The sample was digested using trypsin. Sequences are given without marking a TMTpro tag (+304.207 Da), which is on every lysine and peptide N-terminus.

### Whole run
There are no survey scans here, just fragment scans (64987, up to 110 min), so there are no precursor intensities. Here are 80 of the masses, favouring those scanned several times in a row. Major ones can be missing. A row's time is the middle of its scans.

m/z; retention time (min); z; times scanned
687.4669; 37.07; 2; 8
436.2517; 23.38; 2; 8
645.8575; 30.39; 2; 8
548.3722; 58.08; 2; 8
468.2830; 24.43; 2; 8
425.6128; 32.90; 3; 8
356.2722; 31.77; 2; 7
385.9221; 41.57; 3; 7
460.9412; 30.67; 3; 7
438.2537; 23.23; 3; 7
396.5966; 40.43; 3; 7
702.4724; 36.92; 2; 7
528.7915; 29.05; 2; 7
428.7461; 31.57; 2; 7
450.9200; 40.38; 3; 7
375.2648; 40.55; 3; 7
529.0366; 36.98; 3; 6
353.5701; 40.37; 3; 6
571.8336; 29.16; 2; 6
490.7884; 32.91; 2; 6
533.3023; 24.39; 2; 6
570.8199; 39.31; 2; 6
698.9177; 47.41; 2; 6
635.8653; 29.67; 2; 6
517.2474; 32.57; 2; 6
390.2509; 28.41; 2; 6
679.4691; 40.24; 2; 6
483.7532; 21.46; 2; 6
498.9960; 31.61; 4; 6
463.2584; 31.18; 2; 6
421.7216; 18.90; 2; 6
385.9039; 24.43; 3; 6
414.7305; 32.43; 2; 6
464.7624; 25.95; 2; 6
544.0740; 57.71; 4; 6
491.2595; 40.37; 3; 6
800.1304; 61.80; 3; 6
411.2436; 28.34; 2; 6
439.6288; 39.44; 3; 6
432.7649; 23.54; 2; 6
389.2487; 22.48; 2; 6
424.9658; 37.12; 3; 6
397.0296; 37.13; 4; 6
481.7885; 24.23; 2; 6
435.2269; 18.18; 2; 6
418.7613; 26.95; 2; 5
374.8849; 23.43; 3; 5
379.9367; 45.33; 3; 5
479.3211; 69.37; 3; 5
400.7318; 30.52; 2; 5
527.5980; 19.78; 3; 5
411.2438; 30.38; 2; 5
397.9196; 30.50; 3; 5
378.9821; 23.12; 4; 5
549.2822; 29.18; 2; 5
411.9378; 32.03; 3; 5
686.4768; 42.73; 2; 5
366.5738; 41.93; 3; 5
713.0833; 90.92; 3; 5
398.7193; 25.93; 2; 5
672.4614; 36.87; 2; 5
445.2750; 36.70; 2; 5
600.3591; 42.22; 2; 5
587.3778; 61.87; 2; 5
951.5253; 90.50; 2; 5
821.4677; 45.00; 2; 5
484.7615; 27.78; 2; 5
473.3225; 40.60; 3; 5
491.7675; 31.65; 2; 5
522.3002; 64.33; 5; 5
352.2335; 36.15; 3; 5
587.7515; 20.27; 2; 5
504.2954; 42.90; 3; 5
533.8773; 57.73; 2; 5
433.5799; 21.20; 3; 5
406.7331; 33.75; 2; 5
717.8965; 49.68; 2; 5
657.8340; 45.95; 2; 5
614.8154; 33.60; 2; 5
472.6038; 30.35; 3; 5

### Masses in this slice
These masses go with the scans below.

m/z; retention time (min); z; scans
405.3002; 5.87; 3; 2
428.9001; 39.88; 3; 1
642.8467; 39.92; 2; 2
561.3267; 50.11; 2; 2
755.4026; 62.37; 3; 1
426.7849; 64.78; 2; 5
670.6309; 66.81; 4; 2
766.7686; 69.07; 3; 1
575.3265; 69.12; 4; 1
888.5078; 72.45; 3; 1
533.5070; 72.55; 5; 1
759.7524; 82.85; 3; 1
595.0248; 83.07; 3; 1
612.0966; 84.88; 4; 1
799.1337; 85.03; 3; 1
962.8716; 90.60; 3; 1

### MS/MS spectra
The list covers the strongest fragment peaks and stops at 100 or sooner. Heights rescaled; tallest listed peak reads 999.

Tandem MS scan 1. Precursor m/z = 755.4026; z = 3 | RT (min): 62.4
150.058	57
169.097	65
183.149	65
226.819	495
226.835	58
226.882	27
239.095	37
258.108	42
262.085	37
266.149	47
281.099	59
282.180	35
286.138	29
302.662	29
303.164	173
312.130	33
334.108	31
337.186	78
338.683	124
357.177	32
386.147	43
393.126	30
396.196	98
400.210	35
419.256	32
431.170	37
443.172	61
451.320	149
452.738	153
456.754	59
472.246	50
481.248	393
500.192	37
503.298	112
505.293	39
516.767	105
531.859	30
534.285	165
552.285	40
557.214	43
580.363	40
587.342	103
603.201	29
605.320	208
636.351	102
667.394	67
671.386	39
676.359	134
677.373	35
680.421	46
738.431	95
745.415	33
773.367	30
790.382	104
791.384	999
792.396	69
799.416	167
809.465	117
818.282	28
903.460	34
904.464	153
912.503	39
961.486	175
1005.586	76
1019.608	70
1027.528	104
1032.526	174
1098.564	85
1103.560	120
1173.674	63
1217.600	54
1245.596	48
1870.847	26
Assigned peaks: 451.320 [y1 +K], 580.363 [y2 +E], 667.394 [y3 +S], 738.431 [y4 +A], 809.465 [y5 +A], 1019.608 [y7 +PI], 636.351 [b3 +TTE], 799.416 [b4 +Y], 912.503 [b5 +I], 1027.528 [b6 +D], 1098.564 [b7 +A], 1245.596 [b8 +M[Oxidation]], 1173.674 [y9-CH4SO], 1217.600 [a8]
Suggested sequence: TTEYIDAM[Oxidation]PIAASEK
ID confidence: 99%
Probably mixed in: NDAADLGAAGGM[Oxidation]GGM[Oxidation]GGMGGMM (3+, m/z 755.65): 150.058 [y1], 281.099 [y2], 534.285 [b2], 605.320 [b3], 676.359 [b4], 791.384 [b5], 904.464 [b6], 961.486 [b7], 1032.526 [b8], 1103.560 [b9]

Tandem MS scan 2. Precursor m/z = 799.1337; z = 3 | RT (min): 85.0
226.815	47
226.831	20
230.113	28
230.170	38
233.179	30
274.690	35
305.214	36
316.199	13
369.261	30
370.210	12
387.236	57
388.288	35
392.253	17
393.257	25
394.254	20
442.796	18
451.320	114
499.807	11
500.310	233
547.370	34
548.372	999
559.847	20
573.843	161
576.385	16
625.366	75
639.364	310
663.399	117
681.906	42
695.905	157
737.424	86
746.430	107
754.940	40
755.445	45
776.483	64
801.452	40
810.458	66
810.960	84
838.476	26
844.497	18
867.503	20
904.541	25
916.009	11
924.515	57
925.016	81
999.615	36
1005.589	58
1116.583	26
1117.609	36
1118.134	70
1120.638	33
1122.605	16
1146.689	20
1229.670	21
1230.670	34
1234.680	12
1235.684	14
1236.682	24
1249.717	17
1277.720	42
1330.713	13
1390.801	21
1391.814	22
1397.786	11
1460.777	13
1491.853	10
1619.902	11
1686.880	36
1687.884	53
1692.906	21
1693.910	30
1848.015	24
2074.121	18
Assigned peaks: 451.320 [y1 +K], 548.372 [y2 +P], 274.690 [y2^2], 663.399 [y3 +D], 776.483 [y4 +L], 904.541 [y5 +Q], 1005.589 [y6 +T], 1249.717 [y8 +MI], 625.366 [y8^2], 369.261 [b1^2 +K], 442.796 [b2^2 +F], 999.615 [b3 +D], 500.310 [b3^2], 1146.689 [b4 +F], 573.843 [b4^2], 1277.720 [b5 +M], 639.364 [b5^2], 1390.801 [b6 +I], 695.905 [b6^2], 1491.853 [b7 +T], 746.430 [b7^2], 1619.902 [b8 +Q], 810.458 [b8^2], 1848.015 [b10 +LD], 924.515 [b10^2], 737.424 [b7-H2O^2], 801.452 [b8-H2O^2], 916.009 [b10-NH3^2], 230.113 [TQ internal], 305.214 [cleaved tag], 810.960 [b8^2 13C], 925.016 [b10^2 13C], 1391.814 [b6 13C]
Suggested sequence: KFDFMITQLDPK
ID confidence: 99%

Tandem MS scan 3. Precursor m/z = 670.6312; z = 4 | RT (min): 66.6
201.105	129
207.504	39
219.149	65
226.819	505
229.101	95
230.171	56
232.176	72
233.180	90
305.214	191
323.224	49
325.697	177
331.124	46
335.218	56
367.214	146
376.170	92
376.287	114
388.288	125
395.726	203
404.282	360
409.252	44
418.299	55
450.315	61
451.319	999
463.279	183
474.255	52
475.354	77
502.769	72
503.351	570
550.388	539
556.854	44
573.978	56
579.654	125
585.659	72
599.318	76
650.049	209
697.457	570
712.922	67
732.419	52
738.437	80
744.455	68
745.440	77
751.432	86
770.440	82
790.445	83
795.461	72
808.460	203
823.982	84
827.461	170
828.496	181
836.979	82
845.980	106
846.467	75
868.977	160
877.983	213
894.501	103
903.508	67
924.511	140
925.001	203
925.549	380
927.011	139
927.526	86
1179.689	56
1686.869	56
Assigned peaks: 451.319 [y1 +K], 550.388 [y2 +V], 697.457 [y3 +F], 828.496 [y4 +M], 925.549 [y5 +P], 463.279 [y5^2], 404.282 [b1 +V], 503.351 [b2 +V], 751.432 [b4 +M[Oxidation]T], 808.460 [b5 +G], 712.922 [b8^2 +PSK], 770.440 [b9^2 +D], 827.461 [b10^2 +N], 877.983 [b11^2 +T], 927.526 [y11-H2O^2], 744.455 [b5-CH4SO], 790.445 [b5-H2O], 868.977 [b11-H2O^2], 376.287 [a1], 475.354 [a2], 201.105 [PM-CO internal], 229.101 [PM internal], 331.124 [DNT internal], 376.170 [PMF internal], 732.419 [PSKD internal], 846.467 [PSKDN internal], 305.214 [cleaved tag]
Suggested sequence: VVM[Oxidation]TGPSKDNTPMFVK
ID confidence: 99%

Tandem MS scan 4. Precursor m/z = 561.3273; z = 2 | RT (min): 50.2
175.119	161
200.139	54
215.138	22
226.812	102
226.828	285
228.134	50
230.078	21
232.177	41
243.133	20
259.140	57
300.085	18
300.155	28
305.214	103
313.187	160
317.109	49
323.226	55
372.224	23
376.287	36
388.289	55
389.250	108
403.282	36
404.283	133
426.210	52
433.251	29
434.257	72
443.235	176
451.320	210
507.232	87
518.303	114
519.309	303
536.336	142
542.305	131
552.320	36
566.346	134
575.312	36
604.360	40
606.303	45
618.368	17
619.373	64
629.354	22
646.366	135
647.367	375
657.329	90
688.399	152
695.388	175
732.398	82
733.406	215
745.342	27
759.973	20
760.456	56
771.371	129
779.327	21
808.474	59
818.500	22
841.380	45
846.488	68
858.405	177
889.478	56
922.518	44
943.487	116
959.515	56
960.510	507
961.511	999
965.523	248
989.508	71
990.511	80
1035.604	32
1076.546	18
Assigned peaks: 175.119 [y1 +R], 389.250 [y3 +IT], 575.312 [y5 +GE], 688.399 [y6 +L], 434.257 [b1 +E], 604.360 [b3 +LG], 733.406 [b4 +E], 846.488 [b5 +I], 259.140 [y2-NH3], 372.224 [y3-NH3], 552.320 [precursor-H2O^2], 305.214 [cleaved tag]
Suggested sequence: ELGEITR
ID confidence: 85%
Probably mixed in: VDQLSNDVNAM[Oxidation]R (3+, m/z 561.29): 507.232 [y4], 519.309 [b2], 606.303 [y5], 647.367 [b3], 760.456 [b4], 1076.546 [b7]

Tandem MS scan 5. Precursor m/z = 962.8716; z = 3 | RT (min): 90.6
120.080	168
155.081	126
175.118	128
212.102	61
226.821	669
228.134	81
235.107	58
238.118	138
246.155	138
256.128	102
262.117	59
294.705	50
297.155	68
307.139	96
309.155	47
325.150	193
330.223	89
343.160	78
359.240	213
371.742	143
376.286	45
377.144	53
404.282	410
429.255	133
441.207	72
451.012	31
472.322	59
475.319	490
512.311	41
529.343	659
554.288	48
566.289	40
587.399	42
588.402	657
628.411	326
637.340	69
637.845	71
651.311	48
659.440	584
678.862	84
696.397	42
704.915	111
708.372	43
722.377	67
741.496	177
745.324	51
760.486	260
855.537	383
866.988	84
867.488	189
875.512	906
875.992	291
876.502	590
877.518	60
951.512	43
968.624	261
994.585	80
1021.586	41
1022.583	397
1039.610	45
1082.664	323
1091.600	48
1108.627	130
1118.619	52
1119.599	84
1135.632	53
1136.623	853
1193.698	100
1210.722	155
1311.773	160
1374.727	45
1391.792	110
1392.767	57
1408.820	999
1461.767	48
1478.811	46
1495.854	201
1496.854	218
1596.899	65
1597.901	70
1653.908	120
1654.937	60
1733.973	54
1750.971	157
Assigned peaks: 175.118 [y1 +R], 246.155 [y2 +A], 359.240 [y3 +L], 472.322 [y4 +L], 529.343 [y5 +G], 628.411 [y6 +V], 741.496 [y7 +L], 855.537 [y8 +N], 968.624 [y9 +L], 1082.664 [y10 +N], 1210.722 [y11 +Q], 1311.773 [y12 +T], 1408.820 [y13 +P], 704.915 [y13^2], 1495.854 [y14 +S], 1596.899 [y15 +T], 1653.908 [y16 +G], 1750.971 [y17 +P], 875.992 [y17^2], 404.282 [b1 +V], 475.319 [b2 +A], 588.402 [b3 +L], 659.440 [b4 +A], 760.486 [b5 +T], 875.512 [b6 +D], 1022.583 [b7 +F], 1136.623 [b8 +N], 1193.698 [y11-NH3], 1391.792 [y13-NH3], 696.397 [y13-NH3^2], 866.988 [y17-H2O^2], 1118.619 [b8-H2O], 1119.599 [b8-NH3], 1374.727 [b11-NH3], 376.286 [a1], 994.585 [a7], 1108.627 [a8], 155.081 [PG internal], 212.102 [NP internal], 228.134 [NL internal], 238.118 [PGT-H2O internal], 256.128 [PGT internal], 262.117 [FN internal], 343.160 [PGTS internal], 377.144 [DFN internal], 441.207 [PTQN internal], 554.288 [PTQNL internal], 120.080 [F immonium], 1496.854 [y14 13C], 1597.901 [y15 13C]
Suggested sequence: VALATDFNPGTSPTQNLNLVGLLAR
ID confidence: 99%

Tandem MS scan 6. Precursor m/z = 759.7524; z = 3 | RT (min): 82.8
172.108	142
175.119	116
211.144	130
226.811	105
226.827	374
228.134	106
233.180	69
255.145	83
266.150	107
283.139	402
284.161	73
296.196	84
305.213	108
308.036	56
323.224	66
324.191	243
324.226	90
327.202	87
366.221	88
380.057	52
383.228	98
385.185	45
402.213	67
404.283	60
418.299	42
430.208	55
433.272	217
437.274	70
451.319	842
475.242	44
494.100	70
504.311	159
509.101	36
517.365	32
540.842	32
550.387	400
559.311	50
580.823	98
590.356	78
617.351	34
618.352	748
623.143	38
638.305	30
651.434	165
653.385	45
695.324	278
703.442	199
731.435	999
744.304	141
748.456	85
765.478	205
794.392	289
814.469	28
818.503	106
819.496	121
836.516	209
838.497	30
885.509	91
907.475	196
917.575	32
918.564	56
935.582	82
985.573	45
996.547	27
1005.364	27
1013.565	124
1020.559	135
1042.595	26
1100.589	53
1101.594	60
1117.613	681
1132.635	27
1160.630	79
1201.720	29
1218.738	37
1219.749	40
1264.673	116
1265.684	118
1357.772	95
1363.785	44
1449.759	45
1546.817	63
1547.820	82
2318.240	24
Assigned peaks: 175.119 [y1 +R], 475.242 [y3 +YH], 638.305 [y4 +Y], 695.324 [y5 +G], 794.392 [y6 +V], 907.475 [y7 +L], 1020.559 [y8 +L], 1117.613 [y9 +P], 559.311 [y9^2], 1264.673 [y10 +F], 1449.759 [y12 +GQ], 1546.817 [y13 +P], 433.272 [b1 +Q], 504.311 [b2 +A], 618.352 [b3 +N], 731.435 [b4 +L], 885.509 [b6 +PG], 1013.565 [b7 +Q], 1160.630 [b8 +F], 1100.589 [y9-NH3], 996.547 [b7-NH3], 590.356 [a3], 703.442 [a4], 985.573 [a7], 1132.635 [a8], 211.144 [LP internal], 228.134 [NL internal], 283.139 [PGQ internal], 324.226 [PLL internal], 430.208 [PGQF internal], 305.213 [cleaved tag], 1101.594 [y9-NH3 13C], 1265.684 [y10 13C], 1547.820 [y13 13C]
Suggested sequence: QANLPGQFPLLVGYYHR
ID confidence: 99%

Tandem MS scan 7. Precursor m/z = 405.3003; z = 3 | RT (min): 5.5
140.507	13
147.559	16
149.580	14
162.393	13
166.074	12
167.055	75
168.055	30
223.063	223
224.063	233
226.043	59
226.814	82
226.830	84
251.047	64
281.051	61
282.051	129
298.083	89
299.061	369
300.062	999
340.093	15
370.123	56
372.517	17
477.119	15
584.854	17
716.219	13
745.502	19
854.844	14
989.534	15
Assigned peaks: none made
Suggested sequence: no confident match

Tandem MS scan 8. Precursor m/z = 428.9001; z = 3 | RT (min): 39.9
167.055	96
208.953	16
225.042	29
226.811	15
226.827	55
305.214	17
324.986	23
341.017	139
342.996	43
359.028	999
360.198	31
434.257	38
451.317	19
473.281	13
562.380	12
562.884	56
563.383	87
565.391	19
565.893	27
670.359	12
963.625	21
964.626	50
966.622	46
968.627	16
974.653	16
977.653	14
Assigned peaks: 360.198 [y3 +ANR], 473.281 [y4 +L], 434.257 [b1 +E], 670.359 [y7-H2O], 305.214 [cleaved tag]
Suggested sequence: EYGGTLANR
ID confidence: 90%

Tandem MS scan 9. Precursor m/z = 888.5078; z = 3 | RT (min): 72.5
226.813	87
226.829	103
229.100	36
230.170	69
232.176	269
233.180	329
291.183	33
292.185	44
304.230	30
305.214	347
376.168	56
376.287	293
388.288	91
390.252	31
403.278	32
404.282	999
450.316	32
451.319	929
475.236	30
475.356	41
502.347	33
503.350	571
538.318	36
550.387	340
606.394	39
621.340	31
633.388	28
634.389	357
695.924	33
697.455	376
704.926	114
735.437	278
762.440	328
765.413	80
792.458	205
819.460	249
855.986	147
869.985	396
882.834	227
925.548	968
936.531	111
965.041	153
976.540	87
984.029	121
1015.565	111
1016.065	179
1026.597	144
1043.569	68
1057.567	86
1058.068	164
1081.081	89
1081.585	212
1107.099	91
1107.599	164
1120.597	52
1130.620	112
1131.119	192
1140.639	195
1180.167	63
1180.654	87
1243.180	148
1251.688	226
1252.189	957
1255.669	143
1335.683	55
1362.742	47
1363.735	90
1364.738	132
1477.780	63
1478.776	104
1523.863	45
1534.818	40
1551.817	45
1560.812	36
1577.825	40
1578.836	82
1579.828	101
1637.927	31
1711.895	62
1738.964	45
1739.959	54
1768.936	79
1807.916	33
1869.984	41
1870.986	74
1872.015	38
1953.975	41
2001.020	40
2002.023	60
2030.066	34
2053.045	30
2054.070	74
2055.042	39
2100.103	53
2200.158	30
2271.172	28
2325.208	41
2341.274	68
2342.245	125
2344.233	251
Relative to scan 3, this peptide measures about 15.99 Da lighter. The peaks in common include that scan's b1, b2, y1, y2, y3 and y5. Moved by the same mass, divided by the ion's charge: scan 3's b4 to 735.437, b5 to 792.458, b8^2 to 704.926, b9^2 to 762.440, b10^2 to 819.460.
Assigned peaks: 451.319 [y1 +K], 550.387 [y2 +V], 697.455 [y3 +F], 925.548 [y5 +PM], 1026.597 [y6 +T], 1140.639 [y7 +N], 1255.669 [y8 +D], 936.531 [y11^2 +PSK], 965.041 [y12^2 +G], 1015.565 [y13^2 +T], 1081.081 [y14^2 +M], 1130.620 [y15^2 +V], 404.282 [b1 +V], 503.350 [b2 +V], 634.389 [b3 +M], 735.437 [b4 +T], 792.458 [b5 +G], 976.540 [b7 +PS], 704.926 [b8^2 +K], 1523.863 [b9 +D], 762.440 [b9^2], 1637.927 [b10 +N], 819.460 [b10^2], 1738.964 [b11 +T], 869.985 [b11^2], 984.029 [b13^2 +PM], 1057.567 [b14^2 +F], 1107.099 [b15^2 +V], 695.924 [b8-H2O^2], 376.287 [a1], 475.356 [a2], 606.394 [a3], 882.834 [precursor-NH3^3], 229.100 [PM internal], 376.168 [PMF internal], 475.236 [PMFV internal], 305.214 [cleaved tag], 1016.065 [y13^2 13C], 1058.068 [b14^2 13C], 1081.585 [y14^2 13C], 1107.599 [b15^2 13C], 1131.119 [y15^2 13C], 1739.959 [b11 13C]
Suggested sequence: VVMTGPSKDNTPMFVK
ID confidence: 99%

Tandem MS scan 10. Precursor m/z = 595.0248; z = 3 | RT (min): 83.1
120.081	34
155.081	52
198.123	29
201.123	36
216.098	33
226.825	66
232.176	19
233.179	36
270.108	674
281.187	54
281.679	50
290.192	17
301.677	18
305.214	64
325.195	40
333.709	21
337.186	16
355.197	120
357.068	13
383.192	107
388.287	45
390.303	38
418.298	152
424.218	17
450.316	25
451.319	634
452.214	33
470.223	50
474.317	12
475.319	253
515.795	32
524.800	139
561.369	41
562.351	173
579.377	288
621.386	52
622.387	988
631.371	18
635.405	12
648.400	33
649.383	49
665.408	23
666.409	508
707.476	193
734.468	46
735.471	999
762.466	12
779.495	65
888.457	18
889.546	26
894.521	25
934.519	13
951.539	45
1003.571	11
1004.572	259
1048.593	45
Assigned peaks: 451.319 [y1 +K], 579.377 [y2 +Q], 290.192 [y2^2], 666.409 [y3 +S], 333.709 [y3^2], 779.495 [y4 +L], 894.521 [y5 +D], 951.539 [y6 +G], 1048.593 [y7 +P], 524.800 [y7^2], 418.298 [b1 +L], 475.319 [b2 +G], 622.387 [b3 +F], 735.471 [b4 +L], 889.546 [b6 +PG], 1004.572 [b7 +D], 561.369 [y2-H2O], 562.351 [y2-NH3], 281.679 [y2-NH3^2], 648.400 [y3-H2O], 649.383 [y3-NH3], 325.195 [y3-NH3^2], 762.466 [y4-NH3], 934.519 [y6-NH3], 515.795 [y7-H2O^2], 390.303 [a1], 707.476 [a4], 155.081 [PG internal], 201.123 [LS internal], 216.098 [SQ internal], 270.108 [PGD internal], 383.192 [LPGD internal], 470.223 [PGDLS internal], 120.081 [F immonium], 305.214 [cleaved tag]
Suggested sequence: LGFLPGDLSQK
ID confidence: 99%

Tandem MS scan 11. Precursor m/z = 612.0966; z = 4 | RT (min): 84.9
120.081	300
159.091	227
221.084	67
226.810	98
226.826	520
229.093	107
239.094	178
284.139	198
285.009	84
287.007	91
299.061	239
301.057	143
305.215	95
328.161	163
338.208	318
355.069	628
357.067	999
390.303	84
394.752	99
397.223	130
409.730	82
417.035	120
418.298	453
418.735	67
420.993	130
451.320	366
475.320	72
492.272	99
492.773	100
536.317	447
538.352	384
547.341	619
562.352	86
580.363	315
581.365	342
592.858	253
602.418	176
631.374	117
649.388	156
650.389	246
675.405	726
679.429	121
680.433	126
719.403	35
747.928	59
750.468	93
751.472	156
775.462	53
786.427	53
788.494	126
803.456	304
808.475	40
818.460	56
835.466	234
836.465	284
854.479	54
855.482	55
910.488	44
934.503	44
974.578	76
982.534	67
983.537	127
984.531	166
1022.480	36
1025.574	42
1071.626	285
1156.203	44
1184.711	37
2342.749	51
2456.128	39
Assigned peaks: 451.320 [y1 +K], 538.352 [y2 +S], 338.208 [y3^2 +H], 788.494 [y4 +L], 394.752 [y4^2], 974.578 [y5 +W], 1071.626 [y6 +P], 536.317 [y6^2], 1184.711 [y7 +L], 592.858 [y7^2], 418.298 [b1 +L], 547.341 [b2 +E], 675.405 [b3 +Q], 803.456 [b4 +Q], 934.503 [b5 +M], 747.928 [y10-NH3^2], 786.427 [b4-NH3], 390.303 [a1], 775.462 [a4], 328.161 [NNV internal], 397.223 [LPW internal], 159.091 [W immonium], 305.215 [cleaved tag]
Suggested sequence: LEQQMNNVLPWLHSK
ID confidence: 99%
Probably mixed in: AVSSWFVAVEK (3+, m/z 611.03): 475.320 [b2], 562.352 [b3], 580.363 [y2], 649.388 [b4], 679.429 [y3], 750.468 [y4], 835.466 [b5], 982.534 [b6]

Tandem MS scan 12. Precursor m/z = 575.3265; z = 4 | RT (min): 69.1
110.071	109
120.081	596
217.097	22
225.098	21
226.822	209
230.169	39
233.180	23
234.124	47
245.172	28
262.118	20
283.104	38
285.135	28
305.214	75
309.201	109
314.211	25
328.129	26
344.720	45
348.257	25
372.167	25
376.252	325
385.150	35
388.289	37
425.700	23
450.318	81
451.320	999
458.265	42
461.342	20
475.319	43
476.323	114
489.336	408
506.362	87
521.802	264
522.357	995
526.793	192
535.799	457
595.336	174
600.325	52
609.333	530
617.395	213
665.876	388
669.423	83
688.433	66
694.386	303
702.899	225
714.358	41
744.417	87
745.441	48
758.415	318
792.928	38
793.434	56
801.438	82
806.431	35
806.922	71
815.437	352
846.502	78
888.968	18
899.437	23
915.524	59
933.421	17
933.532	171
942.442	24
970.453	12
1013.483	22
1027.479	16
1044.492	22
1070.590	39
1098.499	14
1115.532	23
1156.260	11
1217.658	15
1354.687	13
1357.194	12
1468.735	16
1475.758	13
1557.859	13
Assigned peaks: 451.320 [y1 +K], 522.357 [y2 +A], 669.423 [y3 +F], 376.252 [b1 +A], 489.336 [b2 +L], 617.395 [b3 +Q], 688.433 [b4 +A], 846.502 [b6 +GT], 933.532 [b7 +S], 1070.590 [b8 +H], 535.799 [b8^2], 1217.658 [b9 +F], 609.333 [b9^2], 665.876 [b10^2 +L], 694.386 [b11^2 +G], 758.415 [b12^2 +Q], 815.437 [b13^2 +N], 888.968 [b14^2 +F], 915.524 [b7-H2O], 526.793 [b8-H2O^2], 600.325 [b9-H2O^2], 806.431 [b13-H2O^2], 806.922 [b13-NH3^2], 348.257 [a1], 461.342 [a2], 225.098 [SH internal], 234.124 [NF-CO internal], 262.118 [NF internal], 285.135 [HF internal], 372.167 [SHF internal], 110.071 [H immonium], 120.081 [F immonium], 305.214 [cleaved tag]
Suggested sequence: ALQAGTSHFLGQNFAK
ID confidence: 99%

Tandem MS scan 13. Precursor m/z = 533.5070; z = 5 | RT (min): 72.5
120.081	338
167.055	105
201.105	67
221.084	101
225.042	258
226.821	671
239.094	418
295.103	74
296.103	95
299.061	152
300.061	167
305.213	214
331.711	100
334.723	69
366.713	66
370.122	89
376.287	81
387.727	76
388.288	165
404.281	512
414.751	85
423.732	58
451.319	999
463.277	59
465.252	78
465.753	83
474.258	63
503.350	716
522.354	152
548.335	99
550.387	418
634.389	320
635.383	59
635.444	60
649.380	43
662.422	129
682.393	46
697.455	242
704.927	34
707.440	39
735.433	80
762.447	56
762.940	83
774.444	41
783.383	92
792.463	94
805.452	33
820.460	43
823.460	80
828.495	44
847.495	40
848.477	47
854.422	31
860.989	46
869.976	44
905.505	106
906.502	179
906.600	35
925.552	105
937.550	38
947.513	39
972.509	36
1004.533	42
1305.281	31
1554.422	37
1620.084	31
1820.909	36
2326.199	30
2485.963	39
Same neutral mass as scan 9, at another charge and at about the same time. The peaks in common include that scan's b4, b5, b8^2, b11^2, y1, y2, y3 and y5.
Assigned peaks: 451.319 [y1 +K], 550.387 [y2 +V], 697.455 [y3 +F], 828.495 [y4 +M], 414.751 [y4^2], 925.552 [y5 +P], 463.277 [y5^2], 404.281 [b1 +V], 503.350 [b2 +V], 634.389 [b3 +M], 735.433 [b4 +T], 792.463 [b5 +G], 704.927 [b8^2 +PSK], 869.976 [b11^2 +DNT], 774.444 [b5-H2O], 376.287 [a1], 707.440 [a4], 548.335 [KD internal], 947.513 [PSKDNT internal], 120.081 [F immonium], 305.213 [cleaved tag]
Suggested sequence: VVMTGPSKDNTPMFVK
ID confidence: 99%

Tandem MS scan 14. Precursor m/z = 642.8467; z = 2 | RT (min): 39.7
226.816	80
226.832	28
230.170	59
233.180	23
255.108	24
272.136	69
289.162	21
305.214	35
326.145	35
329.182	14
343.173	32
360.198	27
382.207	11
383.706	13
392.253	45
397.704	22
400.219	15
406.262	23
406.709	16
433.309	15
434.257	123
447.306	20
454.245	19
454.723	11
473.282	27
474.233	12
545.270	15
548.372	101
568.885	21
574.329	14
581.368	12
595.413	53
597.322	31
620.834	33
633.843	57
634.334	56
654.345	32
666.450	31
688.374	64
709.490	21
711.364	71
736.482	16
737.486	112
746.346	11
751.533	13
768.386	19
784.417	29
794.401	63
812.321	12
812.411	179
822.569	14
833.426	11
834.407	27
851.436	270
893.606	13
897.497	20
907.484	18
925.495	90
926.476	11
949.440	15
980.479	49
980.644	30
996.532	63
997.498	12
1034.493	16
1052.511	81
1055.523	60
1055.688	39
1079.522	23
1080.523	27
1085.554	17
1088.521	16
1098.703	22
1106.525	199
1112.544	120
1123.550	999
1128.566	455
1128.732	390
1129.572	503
The same neutral mass as scan 8, in a different charge state and at about the same time. The peaks in common include scan 8's b1, y3 and y4.
Assigned peaks: 289.162 [y2 +NR], 360.198 [y3 +A], 473.282 [y4 +L], 574.329 [y5 +T], 688.374 [y7 +GG], 851.436 [y8 +Y], 434.257 [b1 +E], 597.322 [b2 +Y], 654.345 [b3 +G], 711.364 [b4 +G], 812.411 [b5 +T], 925.495 [b6 +L], 996.532 [b7 +A], 272.136 [y2-NH3], 343.173 [y3-NH3], 833.426 [y8-H2O], 834.407 [y8-NH3], 794.401 [b5-H2O], 907.484 [b6-H2O], 406.262 [a1], 784.417 [a5], 897.497 [a6], 633.843 [precursor-H2O^2], 634.334 [precursor-NH3^2], 329.182 [GGTL internal], 400.219 [TLAN internal], 305.214 [cleaved tag]
Suggested sequence: EYGGTLANR
ID confidence: 99%

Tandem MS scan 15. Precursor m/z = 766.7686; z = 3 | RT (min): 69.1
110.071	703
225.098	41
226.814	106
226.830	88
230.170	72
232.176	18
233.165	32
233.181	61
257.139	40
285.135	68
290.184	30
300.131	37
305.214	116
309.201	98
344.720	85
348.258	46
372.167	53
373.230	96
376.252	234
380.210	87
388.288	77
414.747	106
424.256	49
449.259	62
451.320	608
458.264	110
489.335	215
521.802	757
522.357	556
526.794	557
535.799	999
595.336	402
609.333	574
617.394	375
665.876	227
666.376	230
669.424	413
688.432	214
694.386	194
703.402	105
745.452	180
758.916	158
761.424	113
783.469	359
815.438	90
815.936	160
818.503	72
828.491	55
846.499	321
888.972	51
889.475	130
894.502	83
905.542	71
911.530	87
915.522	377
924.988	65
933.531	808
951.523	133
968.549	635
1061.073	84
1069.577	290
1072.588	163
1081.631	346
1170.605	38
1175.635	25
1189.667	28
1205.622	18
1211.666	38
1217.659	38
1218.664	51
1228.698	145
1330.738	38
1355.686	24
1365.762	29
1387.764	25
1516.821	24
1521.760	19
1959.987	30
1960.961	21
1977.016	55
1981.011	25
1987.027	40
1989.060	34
The same neutral mass as scan 12, in a different charge state and at about the same time. Shared peaks include that scan's b9^2, b10^2, b11^2, b13^2, b14^2, y1, y2 and y3.
Assigned peaks: 451.320 [y1 +K], 522.357 [y2 +A], 669.424 [y3 +F], 783.469 [y4 +N], 911.530 [y5 +Q], 968.549 [y6 +G], 1081.631 [y7 +L], 1228.698 [y8 +F], 1365.762 [y9 +H], 376.252 [b1 +A], 489.335 [b2 +L], 617.394 [b3 +Q], 688.432 [b4 +A], 745.452 [b5 +G], 846.499 [b6 +T], 933.531 [b7 +S], 535.799 [b8^2 +H], 1217.659 [b9 +F], 609.333 [b9^2], 1330.738 [b10 +L], 665.876 [b10^2], 1387.764 [b11 +G], 694.386 [b11^2], 815.438 [b13^2 +QN], 888.972 [b14^2 +F], 894.502 [y5-NH3], 951.523 [y6-NH3], 1211.666 [y8-NH3], 828.491 [b6-H2O], 915.522 [b7-H2O], 526.794 [b8-H2O^2], 348.258 [a1], 818.503 [a6], 905.542 [a7], 1189.667 [a9], 225.098 [SH internal], 257.139 [HF-CO internal], 285.135 [HF internal], 300.131 [GQN internal], 372.167 [SHF internal], 110.071 [H immonium], 305.214 [cleaved tag], 666.376 [b10^2 13C], 815.936 [b13^2 13C], 1218.664 [b9 13C]
Suggested sequence: ALQAGTSHFLGQNFAK
ID confidence: 99%

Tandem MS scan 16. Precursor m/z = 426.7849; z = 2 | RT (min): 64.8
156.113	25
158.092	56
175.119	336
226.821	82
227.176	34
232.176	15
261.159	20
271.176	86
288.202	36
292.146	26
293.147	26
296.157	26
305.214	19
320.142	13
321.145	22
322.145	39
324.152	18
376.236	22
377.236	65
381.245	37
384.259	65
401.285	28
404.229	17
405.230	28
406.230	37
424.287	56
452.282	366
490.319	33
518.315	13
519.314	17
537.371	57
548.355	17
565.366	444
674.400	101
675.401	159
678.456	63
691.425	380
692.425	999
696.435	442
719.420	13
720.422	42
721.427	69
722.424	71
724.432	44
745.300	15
Assigned peaks: none made
Suggested sequence: not identified

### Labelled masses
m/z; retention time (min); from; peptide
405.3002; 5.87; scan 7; unknown
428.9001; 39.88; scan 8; EYGGTLANR
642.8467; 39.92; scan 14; EYGGTLANR
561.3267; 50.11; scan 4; ELGEITR
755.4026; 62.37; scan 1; TTEYIDAM[Oxidation]PIAASEK
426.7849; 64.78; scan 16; unknown
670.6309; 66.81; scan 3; VVM[Oxidation]TGPSKDNTPMFVK
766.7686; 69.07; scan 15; ALQAGTSHFLGQNFAK
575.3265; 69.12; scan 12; ALQAGTSHFLGQNFAK
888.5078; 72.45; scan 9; VVMTGPSKDNTPMFVK
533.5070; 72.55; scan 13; VVMTGPSKDNTPMFVK
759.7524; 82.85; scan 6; QANLPGQFPLLVGYYHR
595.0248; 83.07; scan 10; LGFLPGDLSQK
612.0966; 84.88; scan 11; LEQQMNNVLPWLHSK
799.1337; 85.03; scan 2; KFDFMITQLDPK
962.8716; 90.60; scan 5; VALATDFNPGTSPTQNLNLVGLLAR